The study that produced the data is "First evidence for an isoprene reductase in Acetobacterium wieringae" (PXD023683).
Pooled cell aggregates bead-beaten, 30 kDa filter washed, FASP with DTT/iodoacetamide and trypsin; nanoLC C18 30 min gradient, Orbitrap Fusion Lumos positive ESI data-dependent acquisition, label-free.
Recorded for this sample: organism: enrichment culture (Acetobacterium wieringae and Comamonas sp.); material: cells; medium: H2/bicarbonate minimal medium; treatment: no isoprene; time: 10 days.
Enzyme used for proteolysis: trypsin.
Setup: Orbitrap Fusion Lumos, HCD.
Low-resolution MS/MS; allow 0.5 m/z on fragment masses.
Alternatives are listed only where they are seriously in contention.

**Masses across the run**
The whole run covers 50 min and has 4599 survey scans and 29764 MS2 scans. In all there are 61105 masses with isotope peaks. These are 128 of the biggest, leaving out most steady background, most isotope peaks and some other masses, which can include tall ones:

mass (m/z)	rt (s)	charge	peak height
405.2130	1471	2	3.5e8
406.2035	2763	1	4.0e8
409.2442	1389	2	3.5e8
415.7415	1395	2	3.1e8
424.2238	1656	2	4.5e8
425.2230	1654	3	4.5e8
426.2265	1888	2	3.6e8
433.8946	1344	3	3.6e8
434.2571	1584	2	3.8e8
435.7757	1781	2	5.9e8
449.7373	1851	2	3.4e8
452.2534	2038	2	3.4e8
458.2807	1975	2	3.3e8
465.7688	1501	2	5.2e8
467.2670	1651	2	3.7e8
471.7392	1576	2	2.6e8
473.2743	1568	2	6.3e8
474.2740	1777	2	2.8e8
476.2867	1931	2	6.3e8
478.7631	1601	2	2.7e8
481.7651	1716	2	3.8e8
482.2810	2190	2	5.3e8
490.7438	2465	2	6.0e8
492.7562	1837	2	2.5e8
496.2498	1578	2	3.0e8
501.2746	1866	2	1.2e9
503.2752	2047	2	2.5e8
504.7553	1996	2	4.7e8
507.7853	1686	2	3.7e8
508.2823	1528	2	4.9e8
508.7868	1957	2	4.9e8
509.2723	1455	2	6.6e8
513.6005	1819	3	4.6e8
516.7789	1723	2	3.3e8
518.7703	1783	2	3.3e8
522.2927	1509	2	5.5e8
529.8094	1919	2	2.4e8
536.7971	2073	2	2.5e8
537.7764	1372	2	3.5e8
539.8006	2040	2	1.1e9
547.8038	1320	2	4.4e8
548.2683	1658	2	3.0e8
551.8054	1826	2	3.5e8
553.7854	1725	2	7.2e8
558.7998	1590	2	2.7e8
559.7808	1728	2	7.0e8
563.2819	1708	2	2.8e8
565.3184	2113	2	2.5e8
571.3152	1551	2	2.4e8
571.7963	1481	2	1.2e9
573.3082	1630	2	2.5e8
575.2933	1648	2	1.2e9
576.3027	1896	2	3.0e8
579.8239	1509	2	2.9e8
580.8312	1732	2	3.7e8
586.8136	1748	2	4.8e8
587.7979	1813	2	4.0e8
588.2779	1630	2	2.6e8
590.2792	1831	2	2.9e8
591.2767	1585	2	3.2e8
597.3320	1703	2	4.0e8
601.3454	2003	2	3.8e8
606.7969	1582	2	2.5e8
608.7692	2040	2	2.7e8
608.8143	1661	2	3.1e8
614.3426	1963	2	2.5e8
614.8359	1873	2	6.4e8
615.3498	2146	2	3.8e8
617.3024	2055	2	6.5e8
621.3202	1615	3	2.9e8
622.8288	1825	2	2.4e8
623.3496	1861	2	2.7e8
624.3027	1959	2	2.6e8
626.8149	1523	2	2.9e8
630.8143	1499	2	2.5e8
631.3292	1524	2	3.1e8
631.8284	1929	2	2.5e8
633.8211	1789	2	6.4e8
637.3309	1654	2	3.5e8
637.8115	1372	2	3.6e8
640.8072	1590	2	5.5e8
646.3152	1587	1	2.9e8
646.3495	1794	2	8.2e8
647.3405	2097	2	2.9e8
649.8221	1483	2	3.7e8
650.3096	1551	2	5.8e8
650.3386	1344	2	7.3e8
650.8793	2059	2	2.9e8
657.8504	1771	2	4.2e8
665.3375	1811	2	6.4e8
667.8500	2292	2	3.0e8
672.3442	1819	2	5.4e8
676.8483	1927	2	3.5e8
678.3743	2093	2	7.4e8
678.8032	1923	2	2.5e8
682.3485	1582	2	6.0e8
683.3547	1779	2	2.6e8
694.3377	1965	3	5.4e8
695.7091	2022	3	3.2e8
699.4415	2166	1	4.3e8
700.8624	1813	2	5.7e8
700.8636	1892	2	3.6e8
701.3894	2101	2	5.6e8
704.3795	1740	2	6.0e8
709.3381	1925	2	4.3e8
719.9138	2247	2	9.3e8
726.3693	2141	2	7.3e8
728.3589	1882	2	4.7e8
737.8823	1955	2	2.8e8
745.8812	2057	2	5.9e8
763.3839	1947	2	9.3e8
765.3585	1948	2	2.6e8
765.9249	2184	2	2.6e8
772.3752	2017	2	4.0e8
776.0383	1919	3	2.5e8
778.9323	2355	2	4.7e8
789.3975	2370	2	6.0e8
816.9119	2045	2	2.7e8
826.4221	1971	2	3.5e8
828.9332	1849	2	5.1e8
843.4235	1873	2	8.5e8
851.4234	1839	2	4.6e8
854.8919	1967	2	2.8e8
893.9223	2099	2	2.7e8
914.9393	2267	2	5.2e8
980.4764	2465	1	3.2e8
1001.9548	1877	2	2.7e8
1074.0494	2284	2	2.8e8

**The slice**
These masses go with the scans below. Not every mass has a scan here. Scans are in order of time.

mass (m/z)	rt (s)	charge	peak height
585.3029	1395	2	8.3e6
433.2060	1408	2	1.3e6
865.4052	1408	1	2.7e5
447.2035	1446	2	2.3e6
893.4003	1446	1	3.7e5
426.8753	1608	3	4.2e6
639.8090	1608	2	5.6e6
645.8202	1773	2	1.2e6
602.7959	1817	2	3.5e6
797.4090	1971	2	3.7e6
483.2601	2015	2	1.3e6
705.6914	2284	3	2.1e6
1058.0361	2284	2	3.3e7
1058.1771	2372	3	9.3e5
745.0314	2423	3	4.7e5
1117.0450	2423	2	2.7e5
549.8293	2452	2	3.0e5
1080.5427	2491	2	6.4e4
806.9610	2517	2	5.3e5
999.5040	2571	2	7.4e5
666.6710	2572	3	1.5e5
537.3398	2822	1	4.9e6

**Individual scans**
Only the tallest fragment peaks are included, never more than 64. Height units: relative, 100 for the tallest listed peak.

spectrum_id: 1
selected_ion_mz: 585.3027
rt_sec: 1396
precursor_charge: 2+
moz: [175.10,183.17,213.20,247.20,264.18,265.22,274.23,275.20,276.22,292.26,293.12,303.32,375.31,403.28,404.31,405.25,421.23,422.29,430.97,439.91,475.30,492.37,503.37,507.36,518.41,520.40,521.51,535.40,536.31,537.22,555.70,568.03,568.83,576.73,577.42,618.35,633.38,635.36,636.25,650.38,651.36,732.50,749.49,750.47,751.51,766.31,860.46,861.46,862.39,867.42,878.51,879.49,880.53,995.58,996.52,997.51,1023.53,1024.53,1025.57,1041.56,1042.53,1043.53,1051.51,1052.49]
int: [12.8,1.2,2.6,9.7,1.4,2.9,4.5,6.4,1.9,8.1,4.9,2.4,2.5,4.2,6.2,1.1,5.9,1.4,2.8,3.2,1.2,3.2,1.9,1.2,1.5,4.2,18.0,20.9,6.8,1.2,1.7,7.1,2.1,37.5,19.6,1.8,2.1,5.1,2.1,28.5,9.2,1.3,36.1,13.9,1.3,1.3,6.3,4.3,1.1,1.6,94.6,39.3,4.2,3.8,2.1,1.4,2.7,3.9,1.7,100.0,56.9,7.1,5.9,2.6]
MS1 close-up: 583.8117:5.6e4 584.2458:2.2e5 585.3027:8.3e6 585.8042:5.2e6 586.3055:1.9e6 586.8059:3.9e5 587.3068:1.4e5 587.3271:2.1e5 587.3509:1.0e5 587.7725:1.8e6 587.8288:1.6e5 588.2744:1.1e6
Possible identities:
#1 KYEVDMTKR	0.99
Ion assignments: 175.10 (y1), 274.23 (b2-H2O), 275.20 (b2-NH3), 292.26 (b2), 303.32 (y2), 403.28 (b3-H2O), 421.23 (b3), 422.29 (b3 isotope), 439.91 (y7++), 492.37 (a4), 520.40 (b4), 521.51 (y8++), 535.40 (y4), 536.31 (y4 isotope), 576.73 (precursor-H2O++), 633.38 (y5-NH3), 635.36 (b5), 636.25 (b5 isotope), 650.38 (y5), 651.36 (y5 isotope), 749.49 (y6), 750.47 (y6 isotope), 860.46 (y7-H2O), 867.42 (b7), 878.51 (y7), 879.49 (y7 isotope), 995.58 (b8), 996.52 (b8 isotope), 1023.53 (y8-H2O), 1024.53 (y8-NH3), 1025.57 (y8-NH3 isotope), 1041.56 (y8), 1042.53 (y8 isotope)

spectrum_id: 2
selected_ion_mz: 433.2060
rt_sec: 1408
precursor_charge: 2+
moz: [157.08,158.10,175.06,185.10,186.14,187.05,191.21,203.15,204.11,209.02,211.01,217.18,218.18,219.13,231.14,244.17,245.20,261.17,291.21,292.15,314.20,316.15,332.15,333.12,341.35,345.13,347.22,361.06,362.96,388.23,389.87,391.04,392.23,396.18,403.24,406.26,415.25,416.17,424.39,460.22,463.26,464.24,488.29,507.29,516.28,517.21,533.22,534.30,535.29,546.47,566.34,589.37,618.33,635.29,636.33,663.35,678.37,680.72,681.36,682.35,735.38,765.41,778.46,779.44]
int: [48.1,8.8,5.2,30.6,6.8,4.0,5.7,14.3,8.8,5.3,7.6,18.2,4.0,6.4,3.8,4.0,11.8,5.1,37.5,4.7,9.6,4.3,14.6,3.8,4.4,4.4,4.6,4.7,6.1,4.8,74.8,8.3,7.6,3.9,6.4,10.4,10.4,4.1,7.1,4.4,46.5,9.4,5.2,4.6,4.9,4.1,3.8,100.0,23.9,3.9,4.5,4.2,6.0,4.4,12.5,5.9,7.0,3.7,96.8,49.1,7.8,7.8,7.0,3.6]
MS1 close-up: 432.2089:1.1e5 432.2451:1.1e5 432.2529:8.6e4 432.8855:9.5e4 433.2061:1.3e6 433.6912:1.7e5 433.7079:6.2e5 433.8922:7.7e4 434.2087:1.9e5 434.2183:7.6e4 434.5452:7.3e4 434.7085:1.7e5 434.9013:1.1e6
Possible identities:
#1 SPFAGDSGK	0.99
Ion assignments: 157.08 (a2), 185.10 (b2), 291.21 (y3), 314.20 (b3-H2O), 332.15 (b3), 388.23 (y4-H2O), 389.87 (y8++), 403.24 (b4), 406.26 (y4), 460.22 (b5), 463.26 (y5), 464.24 (y5 isotope), 516.28 (y6-H2O), 534.30 (y6), 535.29 (y6 isotope), 663.35 (y7-H2O), 681.36 (y7), 682.35 (y7 isotope), 778.46 (y8), 779.44 (y8 isotope)

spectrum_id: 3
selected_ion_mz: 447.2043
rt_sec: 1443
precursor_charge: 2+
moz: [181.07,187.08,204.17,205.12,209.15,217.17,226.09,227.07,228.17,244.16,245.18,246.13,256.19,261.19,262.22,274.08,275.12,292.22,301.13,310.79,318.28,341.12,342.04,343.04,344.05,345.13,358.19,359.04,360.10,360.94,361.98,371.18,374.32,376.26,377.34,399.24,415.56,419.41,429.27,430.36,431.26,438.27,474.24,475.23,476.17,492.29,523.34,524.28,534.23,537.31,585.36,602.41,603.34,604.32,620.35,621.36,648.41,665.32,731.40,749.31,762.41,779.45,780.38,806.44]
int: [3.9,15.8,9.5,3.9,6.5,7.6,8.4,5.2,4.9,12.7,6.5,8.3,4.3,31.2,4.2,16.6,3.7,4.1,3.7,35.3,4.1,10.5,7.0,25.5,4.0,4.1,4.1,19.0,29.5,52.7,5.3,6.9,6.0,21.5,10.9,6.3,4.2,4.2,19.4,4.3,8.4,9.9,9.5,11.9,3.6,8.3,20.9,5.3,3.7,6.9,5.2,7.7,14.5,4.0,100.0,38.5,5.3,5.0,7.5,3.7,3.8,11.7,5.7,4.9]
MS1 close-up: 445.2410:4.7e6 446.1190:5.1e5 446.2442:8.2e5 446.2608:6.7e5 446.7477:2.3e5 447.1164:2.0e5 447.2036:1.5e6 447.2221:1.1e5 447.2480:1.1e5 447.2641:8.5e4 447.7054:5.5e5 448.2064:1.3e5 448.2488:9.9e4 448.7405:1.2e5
Possible identities:
#1 SGEPFDNK	0.99
Ion assignments: 244.16 (y2-NH3), 246.13 (a3), 256.19 (b3-H2O), 261.19 (y2), 274.08 (b3), 310.79 (y5++), 358.19 (y3-H2O), 371.18 (b4), 376.26 (y3), 438.27 (precursor-H2O++), 523.34 (y4), 524.28 (y4 isotope), 602.41 (y5-H2O), 603.34 (y5-NH3), 604.32 (y5-NH3 isotope), 620.35 (y5), 621.36 (y5 isotope), 731.40 (y6-H2O), 749.31 (y6), 806.44 (y7)

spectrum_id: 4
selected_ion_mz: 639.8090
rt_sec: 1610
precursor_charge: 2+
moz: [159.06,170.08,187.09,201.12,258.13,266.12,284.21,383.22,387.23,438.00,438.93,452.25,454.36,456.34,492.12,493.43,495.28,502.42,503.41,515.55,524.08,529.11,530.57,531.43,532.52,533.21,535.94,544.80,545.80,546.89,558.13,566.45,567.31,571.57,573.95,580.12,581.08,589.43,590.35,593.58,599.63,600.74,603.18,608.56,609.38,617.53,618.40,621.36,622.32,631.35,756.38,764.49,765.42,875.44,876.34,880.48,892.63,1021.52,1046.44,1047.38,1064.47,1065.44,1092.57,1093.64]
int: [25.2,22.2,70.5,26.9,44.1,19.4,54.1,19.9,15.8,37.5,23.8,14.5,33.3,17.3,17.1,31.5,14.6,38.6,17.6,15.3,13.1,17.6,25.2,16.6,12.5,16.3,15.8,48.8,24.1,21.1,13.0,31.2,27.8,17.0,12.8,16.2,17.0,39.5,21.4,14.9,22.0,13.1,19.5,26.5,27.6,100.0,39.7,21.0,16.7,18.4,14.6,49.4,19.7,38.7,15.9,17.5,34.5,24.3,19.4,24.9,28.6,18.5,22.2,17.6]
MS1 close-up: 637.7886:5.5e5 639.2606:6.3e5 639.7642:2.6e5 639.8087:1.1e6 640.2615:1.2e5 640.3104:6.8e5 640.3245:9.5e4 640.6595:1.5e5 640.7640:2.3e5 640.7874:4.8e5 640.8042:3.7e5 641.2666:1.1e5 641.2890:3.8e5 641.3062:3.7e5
Possible identities:
#1 GEAEQFYAVHK	0.99
Ion assignments: 159.06 (a2), 187.09 (b2), 258.13 (b3), 266.12 (y2-H2O), 284.21 (y2), 383.22 (y3), 387.23 (b4), 454.36 (y4), 617.53 (y5), 618.40 (y5 isotope), 764.49 (y6), 765.42 (y6 isotope), 892.63 (y7), 1021.52 (y8), 1092.57 (y9), 1093.64 (y9 isotope)

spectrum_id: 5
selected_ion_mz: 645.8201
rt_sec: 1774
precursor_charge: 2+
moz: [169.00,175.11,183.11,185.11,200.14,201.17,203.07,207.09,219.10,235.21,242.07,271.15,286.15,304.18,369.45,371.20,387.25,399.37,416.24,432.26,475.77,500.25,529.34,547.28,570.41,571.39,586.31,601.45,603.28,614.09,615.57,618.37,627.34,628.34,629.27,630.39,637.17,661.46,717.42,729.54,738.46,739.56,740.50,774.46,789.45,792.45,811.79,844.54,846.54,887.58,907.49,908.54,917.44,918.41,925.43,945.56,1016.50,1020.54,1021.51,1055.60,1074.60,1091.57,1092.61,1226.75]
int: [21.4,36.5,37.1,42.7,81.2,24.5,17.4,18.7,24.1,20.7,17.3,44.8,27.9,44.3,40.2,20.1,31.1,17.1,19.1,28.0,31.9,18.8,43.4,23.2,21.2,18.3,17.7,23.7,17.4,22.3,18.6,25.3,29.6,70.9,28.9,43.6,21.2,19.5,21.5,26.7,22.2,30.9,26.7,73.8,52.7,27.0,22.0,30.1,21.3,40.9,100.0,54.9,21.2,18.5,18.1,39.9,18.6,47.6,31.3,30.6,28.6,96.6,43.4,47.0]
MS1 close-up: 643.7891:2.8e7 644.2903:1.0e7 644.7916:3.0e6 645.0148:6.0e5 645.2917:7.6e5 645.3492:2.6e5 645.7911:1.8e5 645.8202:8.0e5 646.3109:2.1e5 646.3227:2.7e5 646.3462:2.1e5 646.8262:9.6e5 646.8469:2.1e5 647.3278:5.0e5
Possible identities:
#1 AQAIDMNAESLK	0.85
#2 something unlisted	0.15
Ion assignments: 183.11 (b2-NH3), 200.14 (b2), 271.15 (b3), 547.28 (y5), 601.45 (y11-H2O++), 630.39 (b6), 637.17 (precursor-H2O++), 661.46 (y6), 792.45 (y7), 907.49 (y8), 908.54 (y8 isotope), 1020.54 (y9), 1021.51 (y9 isotope), 1091.57 (y10), 1092.61 (y10 isotope)

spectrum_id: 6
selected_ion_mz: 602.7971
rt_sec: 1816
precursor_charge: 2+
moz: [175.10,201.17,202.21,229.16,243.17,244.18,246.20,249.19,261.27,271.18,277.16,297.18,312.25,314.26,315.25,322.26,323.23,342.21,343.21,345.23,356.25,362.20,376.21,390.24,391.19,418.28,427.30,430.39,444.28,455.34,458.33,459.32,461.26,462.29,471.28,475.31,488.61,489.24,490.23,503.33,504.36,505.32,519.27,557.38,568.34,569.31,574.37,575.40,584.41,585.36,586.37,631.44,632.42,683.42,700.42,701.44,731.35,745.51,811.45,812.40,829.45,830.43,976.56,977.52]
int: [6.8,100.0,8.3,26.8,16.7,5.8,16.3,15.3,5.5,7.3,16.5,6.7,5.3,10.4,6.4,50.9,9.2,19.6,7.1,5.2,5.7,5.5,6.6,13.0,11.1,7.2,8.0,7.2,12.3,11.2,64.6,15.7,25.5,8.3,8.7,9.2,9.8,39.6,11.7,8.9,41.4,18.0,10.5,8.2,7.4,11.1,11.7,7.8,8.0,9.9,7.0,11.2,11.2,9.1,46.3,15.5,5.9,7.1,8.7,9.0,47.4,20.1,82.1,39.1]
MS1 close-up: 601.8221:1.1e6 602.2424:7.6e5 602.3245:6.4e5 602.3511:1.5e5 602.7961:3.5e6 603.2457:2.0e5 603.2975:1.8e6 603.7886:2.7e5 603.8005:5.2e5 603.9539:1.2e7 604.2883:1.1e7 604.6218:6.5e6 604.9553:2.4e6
Possible identities:
#1 DIFENQPDVK	0.90
Ion assignments: 201.17 (a2), 229.16 (b2), 246.20 (y2), 376.21 (b3), 458.33 (y4), 459.32 (y4 isotope), 489.24 (y8++), 505.32 (b4), 568.34 (y5-H2O), 569.31 (y5-NH3), 683.42 (y6-NH3), 700.42 (y6), 701.44 (y6 isotope), 811.45 (y7-H2O), 812.40 (y7-NH3), 829.45 (y7), 830.43 (y7 isotope), 976.56 (y8), 977.52 (y8 isotope)

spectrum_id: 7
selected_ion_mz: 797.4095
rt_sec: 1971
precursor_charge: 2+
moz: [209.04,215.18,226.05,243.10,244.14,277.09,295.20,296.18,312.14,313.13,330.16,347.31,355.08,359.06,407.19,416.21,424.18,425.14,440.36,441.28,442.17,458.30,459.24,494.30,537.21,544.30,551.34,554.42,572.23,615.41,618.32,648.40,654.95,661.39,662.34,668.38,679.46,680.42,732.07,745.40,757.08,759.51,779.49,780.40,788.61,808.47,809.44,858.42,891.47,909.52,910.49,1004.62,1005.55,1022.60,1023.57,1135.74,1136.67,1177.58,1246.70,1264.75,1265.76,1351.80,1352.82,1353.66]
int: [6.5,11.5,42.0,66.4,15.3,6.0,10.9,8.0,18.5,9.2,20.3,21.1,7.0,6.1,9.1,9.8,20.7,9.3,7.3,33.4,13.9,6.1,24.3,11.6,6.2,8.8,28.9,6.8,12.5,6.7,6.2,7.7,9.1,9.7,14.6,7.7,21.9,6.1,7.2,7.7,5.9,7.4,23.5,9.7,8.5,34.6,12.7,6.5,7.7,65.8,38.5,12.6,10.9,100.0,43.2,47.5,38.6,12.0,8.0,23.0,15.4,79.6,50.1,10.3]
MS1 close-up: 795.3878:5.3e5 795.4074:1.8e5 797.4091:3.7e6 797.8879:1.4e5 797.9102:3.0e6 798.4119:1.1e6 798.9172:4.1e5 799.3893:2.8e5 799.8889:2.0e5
Possible identities:
#1 NQSEILTEQGFTVK	0.99
Ion assignments: 215.18 (a2), 226.05 (b2-NH3), 243.10 (b2), 312.14 (b3-H2O), 330.16 (b3), 347.31 (y3), 441.28 (b4-H2O), 459.24 (b4), 494.30 (y4), 544.30 (a5), 551.34 (y5), 554.42 (b5-H2O), 572.23 (b5), 661.39 (y6-H2O), 662.34 (y6-NH3), 668.38 (b6-NH3), 679.46 (y6), 680.42 (y6 isotope), 788.61 (precursor-H2O++), 808.47 (y7), 809.44 (y7 isotope), 891.47 (y8-H2O), 909.52 (y8), 910.49 (y8 isotope), 1004.62 (y9-H2O), 1022.60 (y9), 1023.57 (y9 isotope), 1135.74 (y10), 1136.67 (y10 isotope), 1246.70 (y11-H2O), 1264.75 (y11), 1265.76 (y11 isotope), 1351.80 (y12), 1352.82 (y12 isotope)

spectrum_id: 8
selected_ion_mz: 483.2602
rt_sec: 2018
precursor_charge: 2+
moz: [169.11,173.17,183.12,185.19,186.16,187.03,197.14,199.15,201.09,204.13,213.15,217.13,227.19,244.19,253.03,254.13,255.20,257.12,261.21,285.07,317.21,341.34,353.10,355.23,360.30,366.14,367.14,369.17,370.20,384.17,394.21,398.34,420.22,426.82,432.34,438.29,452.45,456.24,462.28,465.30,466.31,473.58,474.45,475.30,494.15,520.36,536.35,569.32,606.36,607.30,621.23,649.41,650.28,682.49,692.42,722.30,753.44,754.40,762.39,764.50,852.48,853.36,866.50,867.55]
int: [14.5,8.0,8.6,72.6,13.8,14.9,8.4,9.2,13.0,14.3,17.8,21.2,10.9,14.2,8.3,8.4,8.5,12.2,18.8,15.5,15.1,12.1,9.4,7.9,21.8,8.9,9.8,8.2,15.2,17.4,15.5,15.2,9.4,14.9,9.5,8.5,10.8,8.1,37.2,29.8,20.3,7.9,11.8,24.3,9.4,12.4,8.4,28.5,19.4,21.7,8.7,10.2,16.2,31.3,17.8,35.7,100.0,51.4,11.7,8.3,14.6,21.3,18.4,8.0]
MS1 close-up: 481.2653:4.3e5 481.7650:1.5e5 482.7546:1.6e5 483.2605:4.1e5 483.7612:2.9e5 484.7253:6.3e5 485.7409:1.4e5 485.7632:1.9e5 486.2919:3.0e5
Possible identities:
#1 VIFMDVGGK	0.99
Ion assignments: 185.19 (a2), 204.13 (y2), 213.15 (b2), 244.19 (y3-NH3), 261.21 (y3), 360.30 (b3 or y4), 474.45 (precursor-H2O++), 475.30 (y5), 606.36 (y6 or b5), 753.44 (y7), 754.40 (y7 isotope), 762.39 (b7), 866.50 (y8), 867.55 (y8 isotope)

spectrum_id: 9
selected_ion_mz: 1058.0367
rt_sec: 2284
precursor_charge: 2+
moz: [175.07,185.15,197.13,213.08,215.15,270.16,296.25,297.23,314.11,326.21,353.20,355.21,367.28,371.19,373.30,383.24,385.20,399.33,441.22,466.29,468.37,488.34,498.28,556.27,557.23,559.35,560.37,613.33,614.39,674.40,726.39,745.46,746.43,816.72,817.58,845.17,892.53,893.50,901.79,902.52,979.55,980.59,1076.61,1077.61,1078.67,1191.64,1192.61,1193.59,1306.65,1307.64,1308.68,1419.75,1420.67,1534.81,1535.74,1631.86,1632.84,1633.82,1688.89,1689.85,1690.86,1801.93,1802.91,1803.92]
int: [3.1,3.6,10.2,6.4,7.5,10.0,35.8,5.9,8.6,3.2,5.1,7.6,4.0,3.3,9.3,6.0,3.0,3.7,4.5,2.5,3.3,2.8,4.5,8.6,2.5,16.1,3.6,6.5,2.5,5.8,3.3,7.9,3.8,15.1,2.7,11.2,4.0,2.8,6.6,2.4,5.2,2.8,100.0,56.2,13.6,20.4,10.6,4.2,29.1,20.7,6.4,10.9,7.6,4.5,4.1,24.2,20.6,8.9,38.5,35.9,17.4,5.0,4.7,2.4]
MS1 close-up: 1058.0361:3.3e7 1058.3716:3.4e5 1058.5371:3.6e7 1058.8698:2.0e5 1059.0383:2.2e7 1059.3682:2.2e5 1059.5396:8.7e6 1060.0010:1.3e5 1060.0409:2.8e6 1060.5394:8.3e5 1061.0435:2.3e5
Possible identities:
#1 ITVIGPDIDDPSFADADVVR	0.99
Ion assignments: 175.07 (y1), 197.13 (b2-H2O), 215.15 (b2), 296.25 (b3-H2O), 314.11 (b3), 373.30 (y3), 399.33 (a4), 466.29 (b5-H2O), 488.34 (y4), 559.35 (y5), 560.37 (y5 isotope), 674.40 (y6), 745.46 (y7), 746.43 (y7 isotope), 816.72 (y15++), 845.17 (y16++), 892.53 (y8), 893.50 (y8 isotope), 979.55 (y9), 980.59 (y9 isotope), 1076.61 (y10), 1077.61 (y10 isotope), 1191.64 (y11), 1192.61 (y11 isotope), 1306.65 (y12), 1307.64 (y12 isotope), 1419.75 (y13), 1420.67 (y13 isotope), 1534.81 (y14), 1535.74 (y14 isotope), 1631.86 (y15), 1632.84 (y15 isotope), 1688.89 (y16), 1689.85 (y16 isotope), 1801.93 (y17), 1802.91 (y17 isotope)

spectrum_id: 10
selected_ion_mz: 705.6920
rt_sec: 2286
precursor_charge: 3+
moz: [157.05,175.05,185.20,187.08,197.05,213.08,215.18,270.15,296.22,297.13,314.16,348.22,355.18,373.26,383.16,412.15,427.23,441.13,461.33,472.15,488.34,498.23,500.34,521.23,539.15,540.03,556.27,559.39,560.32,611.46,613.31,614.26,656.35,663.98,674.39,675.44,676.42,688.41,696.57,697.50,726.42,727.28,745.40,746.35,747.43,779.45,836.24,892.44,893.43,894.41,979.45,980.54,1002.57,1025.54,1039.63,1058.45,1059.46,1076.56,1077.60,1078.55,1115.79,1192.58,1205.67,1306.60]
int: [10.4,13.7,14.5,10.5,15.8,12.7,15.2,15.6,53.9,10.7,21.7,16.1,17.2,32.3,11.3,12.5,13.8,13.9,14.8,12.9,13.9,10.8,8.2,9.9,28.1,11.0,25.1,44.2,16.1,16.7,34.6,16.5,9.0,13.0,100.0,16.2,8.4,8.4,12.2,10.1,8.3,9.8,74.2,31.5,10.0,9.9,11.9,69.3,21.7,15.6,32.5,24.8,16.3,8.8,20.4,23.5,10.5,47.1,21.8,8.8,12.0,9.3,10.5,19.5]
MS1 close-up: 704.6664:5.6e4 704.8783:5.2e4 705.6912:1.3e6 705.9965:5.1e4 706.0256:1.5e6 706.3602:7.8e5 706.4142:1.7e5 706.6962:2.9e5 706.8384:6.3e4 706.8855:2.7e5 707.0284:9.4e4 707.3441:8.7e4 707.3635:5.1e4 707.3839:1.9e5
Same neutral mass as scan 9, in a different charge state and at about the same time. The peaks in common include that scan's y4, y5, y6, y7, y8, y9, y10 and y12.
Possible identities:
#1 ITVIGPDIDDPSFADADVVR	0.99
Ion assignments: 175.05 (y1), 187.08 (a2 or y3++), 197.05 (b2-H2O), 215.18 (b2), 296.22 (b3-H2O), 314.16 (b3), 373.26 (y3), 427.23 (b4), 488.34 (y4), 559.39 (y5), 560.32 (y5 isotope), 656.35 (y6-H2O), 674.39 (y6), 675.44 (y6 isotope), 745.40 (y7), 746.35 (y7 isotope), 892.44 (y8), 893.43 (y8 isotope), 979.45 (y9), 980.54 (y9 isotope), 1039.63 (b10), 1076.56 (y10), 1077.60 (y10 isotope), 1205.67 (b12-H2O), 1306.60 (y12)

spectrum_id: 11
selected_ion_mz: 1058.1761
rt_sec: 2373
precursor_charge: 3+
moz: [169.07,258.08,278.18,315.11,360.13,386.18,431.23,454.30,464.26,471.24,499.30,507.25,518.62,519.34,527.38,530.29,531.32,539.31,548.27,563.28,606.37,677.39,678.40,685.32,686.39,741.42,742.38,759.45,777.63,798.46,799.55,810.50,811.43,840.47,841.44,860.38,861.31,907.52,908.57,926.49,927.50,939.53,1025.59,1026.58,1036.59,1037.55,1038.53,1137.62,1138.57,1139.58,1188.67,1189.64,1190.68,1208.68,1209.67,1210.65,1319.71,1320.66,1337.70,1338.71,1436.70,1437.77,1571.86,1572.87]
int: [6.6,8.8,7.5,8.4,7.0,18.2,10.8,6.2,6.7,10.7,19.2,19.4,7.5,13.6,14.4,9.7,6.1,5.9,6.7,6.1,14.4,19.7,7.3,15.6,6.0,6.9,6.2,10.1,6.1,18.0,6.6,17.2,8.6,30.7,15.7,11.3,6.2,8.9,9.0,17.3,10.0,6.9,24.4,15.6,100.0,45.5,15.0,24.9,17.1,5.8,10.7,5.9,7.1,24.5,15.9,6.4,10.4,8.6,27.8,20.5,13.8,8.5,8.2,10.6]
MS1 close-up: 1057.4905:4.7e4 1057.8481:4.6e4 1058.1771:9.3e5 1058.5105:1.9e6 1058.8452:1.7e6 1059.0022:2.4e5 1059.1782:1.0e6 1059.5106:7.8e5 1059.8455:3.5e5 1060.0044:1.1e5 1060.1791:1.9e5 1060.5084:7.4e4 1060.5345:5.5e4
Possible identities:
#1 AGEQIGELQVYNGETFVEATPVYAVNDMK	0.99
Ion assignments: 258.08 (b3), 278.18 (y2), 386.18 (b4), 499.30 (b5), 507.25 (y4), 539.31 (b6-NH3), 606.37 (y5), 677.39 (y6), 678.40 (y6 isotope), 685.32 (b7), 686.39 (b7 isotope), 798.46 (b8), 799.55 (b8 isotope), 840.47 (y7), 841.44 (y7 isotope), 907.52 (y16++), 908.57 (b9-H2O), 926.49 (b9), 927.50 (b9 isotope), 939.53 (y8), 1025.59 (b10), 1026.58 (b10 isotope), 1036.59 (y9), 1037.55 (y9 isotope), 1137.62 (y10), 1138.57 (y10 isotope), 1188.67 (b11), 1189.64 (b11 isotope), 1190.68 (y11-H2O), 1208.68 (y11), 1209.67 (y11 isotope), 1319.71 (y12-H2O), 1337.70 (y12), 1338.71 (y12 isotope), 1436.70 (y13), 1437.77 (y13 isotope)

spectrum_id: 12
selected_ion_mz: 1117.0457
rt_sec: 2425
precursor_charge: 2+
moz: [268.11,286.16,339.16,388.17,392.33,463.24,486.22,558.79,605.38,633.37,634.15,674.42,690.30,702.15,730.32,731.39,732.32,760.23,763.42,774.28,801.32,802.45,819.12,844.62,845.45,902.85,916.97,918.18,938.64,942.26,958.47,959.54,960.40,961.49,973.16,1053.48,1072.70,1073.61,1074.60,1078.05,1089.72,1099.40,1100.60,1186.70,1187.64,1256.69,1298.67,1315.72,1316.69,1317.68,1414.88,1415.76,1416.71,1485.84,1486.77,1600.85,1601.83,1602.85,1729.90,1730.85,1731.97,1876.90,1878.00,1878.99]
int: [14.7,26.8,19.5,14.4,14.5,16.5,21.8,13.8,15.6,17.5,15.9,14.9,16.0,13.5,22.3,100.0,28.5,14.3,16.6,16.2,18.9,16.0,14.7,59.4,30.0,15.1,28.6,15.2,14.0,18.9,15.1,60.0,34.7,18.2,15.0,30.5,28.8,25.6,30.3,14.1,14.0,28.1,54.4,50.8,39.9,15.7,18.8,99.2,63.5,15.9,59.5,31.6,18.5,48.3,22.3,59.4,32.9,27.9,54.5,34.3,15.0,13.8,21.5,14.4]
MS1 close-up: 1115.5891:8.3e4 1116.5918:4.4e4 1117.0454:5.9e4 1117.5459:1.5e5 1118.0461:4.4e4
Possible identities:
#1 EGVAFEDAVENIDIGGPTMLR	0.99
Ion assignments: 268.11 (b3-H2O), 286.16 (b3), 339.16 (b4-H2O), 486.22 (b5-H2O), 605.38 (a6), 633.37 (b6), 674.42 (y6), 730.32 (b7-H2O), 731.39 (y7), 732.32 (y7 isotope), 801.32 (b8-H2O), 844.62 (y8), 845.45 (y8 isotope), 959.54 (y9), 960.40 (y9 isotope), 1072.70 (y10), 1186.70 (y11), 1187.64 (y11 isotope), 1256.69 (b12-H2O), 1298.67 (y12-NH3), 1315.72 (y12), 1316.69 (y12 isotope), 1414.88 (y13), 1415.76 (y13 isotope), 1485.84 (y14), 1486.77 (y14 isotope), 1600.85 (y15), 1601.83 (y15 isotope), 1729.90 (y16), 1730.85 (y16 isotope), 1876.90 (y17)

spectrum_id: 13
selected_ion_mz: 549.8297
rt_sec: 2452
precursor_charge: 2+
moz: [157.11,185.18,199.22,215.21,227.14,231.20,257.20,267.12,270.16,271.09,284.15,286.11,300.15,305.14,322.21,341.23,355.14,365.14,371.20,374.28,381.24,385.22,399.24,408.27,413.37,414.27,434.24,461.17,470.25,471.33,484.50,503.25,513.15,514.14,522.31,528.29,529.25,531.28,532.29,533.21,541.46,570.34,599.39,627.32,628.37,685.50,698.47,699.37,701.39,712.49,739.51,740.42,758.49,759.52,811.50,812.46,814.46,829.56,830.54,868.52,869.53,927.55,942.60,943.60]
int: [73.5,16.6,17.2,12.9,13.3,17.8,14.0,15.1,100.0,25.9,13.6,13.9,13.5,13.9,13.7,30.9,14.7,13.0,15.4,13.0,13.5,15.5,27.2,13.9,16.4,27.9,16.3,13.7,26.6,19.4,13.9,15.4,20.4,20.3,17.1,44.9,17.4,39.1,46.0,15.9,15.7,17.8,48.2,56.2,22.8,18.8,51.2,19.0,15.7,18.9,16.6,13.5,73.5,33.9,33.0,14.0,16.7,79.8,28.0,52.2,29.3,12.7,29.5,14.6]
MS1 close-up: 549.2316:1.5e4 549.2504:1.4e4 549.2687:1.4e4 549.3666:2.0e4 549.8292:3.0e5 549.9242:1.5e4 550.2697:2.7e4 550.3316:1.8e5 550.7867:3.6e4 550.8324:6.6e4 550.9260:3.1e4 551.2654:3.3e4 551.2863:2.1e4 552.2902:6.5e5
Possible identities:
#1 [+43.0058]-ILAGGGKVEVI	0.75
#2 something unlisted	0.25
Ion assignments: 157.11 (b1), 231.20 (y2), 270.16 (b2), 341.23 (b3), 570.34 (y5-NH3), 701.39 (y7), 739.51 (b8), 758.49 (y8), 759.52 (y8 isotope), 829.56 (y9), 830.54 (y9 isotope), 868.52 (b9), 869.53 (b9 isotope), 942.60 (y10), 943.60 (y10 isotope)

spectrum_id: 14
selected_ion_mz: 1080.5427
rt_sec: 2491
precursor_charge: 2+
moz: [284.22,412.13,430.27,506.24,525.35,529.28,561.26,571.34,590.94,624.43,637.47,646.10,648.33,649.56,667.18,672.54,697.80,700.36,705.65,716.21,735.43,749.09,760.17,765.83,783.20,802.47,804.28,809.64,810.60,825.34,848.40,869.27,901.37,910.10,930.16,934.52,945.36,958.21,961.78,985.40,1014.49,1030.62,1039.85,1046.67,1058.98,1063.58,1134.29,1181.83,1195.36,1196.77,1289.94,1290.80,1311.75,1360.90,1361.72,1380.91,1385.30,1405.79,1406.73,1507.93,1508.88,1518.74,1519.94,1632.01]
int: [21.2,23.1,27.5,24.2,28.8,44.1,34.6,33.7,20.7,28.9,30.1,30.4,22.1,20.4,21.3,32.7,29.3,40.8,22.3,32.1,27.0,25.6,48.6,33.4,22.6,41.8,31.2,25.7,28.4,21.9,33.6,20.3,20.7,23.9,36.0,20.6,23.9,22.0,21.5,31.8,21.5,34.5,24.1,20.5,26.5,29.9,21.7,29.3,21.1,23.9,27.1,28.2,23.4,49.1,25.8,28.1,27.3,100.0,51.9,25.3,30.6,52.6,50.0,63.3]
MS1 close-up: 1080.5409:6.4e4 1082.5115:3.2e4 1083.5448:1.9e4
Possible identities:
#1 DSVGAVILGAYEHISEGDTVK	0.99
Ion assignments: 284.22 (b3-H2O), 412.13 (b5-H2O), 430.27 (b5), 529.28 (b6), 624.43 (b7-H2O), 648.33 (y6), 735.43 (y7), 760.17 (y14++), 848.40 (y8), 930.16 (y18++), 958.21 (b19++), 985.40 (y9), 1046.67 (b11), 1405.79 (y13), 1406.73 (y13 isotope), 1518.74 (y14), 1632.01 (y15)

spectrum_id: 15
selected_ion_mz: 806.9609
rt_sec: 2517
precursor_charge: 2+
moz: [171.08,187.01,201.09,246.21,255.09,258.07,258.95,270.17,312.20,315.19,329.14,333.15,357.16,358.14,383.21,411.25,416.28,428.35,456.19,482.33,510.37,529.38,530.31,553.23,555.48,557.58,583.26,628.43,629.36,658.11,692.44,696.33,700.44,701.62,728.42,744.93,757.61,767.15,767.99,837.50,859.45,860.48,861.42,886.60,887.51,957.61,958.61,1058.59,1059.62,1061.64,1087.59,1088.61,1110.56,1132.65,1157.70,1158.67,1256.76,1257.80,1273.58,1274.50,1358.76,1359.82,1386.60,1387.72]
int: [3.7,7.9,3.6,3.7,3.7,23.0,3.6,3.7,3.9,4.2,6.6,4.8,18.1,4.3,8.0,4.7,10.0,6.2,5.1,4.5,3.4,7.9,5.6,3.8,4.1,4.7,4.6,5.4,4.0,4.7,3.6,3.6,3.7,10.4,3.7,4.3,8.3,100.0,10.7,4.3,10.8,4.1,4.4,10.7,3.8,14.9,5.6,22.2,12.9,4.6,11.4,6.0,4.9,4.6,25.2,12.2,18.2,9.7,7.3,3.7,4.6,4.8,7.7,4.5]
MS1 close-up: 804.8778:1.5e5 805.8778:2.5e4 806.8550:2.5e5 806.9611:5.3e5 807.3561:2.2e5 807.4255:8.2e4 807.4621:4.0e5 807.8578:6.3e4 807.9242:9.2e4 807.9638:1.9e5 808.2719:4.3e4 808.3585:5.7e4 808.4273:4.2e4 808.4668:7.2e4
Possible identities:
#1 GEAVVVTAEEVIGIVK	0.99
Ion assignments: 187.01 (b2), 246.21 (y2), 258.07 (b3), 329.14 (a4), 357.16 (b4), 358.14 (b4 isotope), 416.28 (y4), 428.35 (a5), 456.19 (b5), 529.38 (y5), 757.61 (y7), 886.60 (y8), 887.51 (y8 isotope), 957.61 (y9), 958.61 (y9 isotope), 1058.59 (y10), 1059.62 (y10 isotope), 1157.70 (y11), 1158.67 (y11 isotope), 1256.76 (y12), 1257.80 (y12 isotope)

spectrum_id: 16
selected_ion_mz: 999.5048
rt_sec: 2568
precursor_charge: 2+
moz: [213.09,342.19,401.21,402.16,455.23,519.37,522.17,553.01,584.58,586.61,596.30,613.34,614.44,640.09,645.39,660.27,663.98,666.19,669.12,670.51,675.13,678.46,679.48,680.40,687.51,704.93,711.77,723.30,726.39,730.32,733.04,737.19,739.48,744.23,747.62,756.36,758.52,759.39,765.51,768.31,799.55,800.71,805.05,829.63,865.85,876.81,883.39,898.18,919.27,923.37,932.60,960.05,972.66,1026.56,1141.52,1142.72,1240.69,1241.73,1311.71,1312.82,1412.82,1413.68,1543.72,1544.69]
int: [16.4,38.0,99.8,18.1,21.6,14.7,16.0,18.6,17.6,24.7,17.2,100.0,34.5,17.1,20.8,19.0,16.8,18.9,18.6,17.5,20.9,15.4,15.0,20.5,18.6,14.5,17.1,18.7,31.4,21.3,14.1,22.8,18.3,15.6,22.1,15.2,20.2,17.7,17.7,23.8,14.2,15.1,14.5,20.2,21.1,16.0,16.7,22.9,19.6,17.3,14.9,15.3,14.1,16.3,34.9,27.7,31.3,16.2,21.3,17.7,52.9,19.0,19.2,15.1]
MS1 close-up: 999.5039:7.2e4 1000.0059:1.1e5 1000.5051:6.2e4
Possible identities:
#1 IVELMTAVDNWIPDPER	0.99
Ion assignments: 213.09 (b2), 342.19 (b3), 401.21 (y3), 402.16 (y3 isotope), 455.23 (b4), 596.30 (y5-NH3), 613.34 (y5), 614.44 (y5 isotope), 687.51 (b6), 726.39 (y6), 758.52 (b7), 972.66 (b9), 1026.56 (y8), 1141.52 (y9), 1240.69 (y10), 1241.73 (y10 isotope), 1311.71 (y11), 1312.82 (y11 isotope), 1412.82 (y12), 1413.68 (y12 isotope), 1543.72 (y13), 1544.69 (y13 isotope)

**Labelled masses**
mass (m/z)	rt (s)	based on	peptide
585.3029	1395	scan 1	KYEVDMTKR
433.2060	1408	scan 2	SPFAGDSGK
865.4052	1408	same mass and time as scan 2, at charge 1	SPFAGDSGK
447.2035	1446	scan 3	SGEPFDNK
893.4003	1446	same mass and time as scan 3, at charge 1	SGEPFDNK
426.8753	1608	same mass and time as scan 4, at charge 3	GEAEQFYAVHK
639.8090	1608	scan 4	GEAEQFYAVHK
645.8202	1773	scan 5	AQAIDMNAESLK
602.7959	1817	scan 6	DIFENQPDVK
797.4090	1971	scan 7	NQSEILTEQGFTVK
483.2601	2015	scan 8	VIFMDVGGK
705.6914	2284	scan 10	ITVIGPDIDDPSFADADVVR
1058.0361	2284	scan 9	ITVIGPDIDDPSFADADVVR
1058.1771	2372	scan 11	AGEQIGELQVYNGETFVEATPVYAVNDMK
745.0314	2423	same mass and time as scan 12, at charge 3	EGVAFEDAVENIDIGGPTMLR
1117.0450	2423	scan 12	EGVAFEDAVENIDIGGPTMLR
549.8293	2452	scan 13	[+43.0058]-ILAGGGKVEVI (uncertain)
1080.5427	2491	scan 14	DSVGAVILGAYEHISEGDTVK
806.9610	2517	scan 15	GEAVVVTAEEVIGIVK
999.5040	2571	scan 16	IVELMTAVDNWIPDPER
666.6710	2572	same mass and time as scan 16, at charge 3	IVELMTAVDNWIPDPER
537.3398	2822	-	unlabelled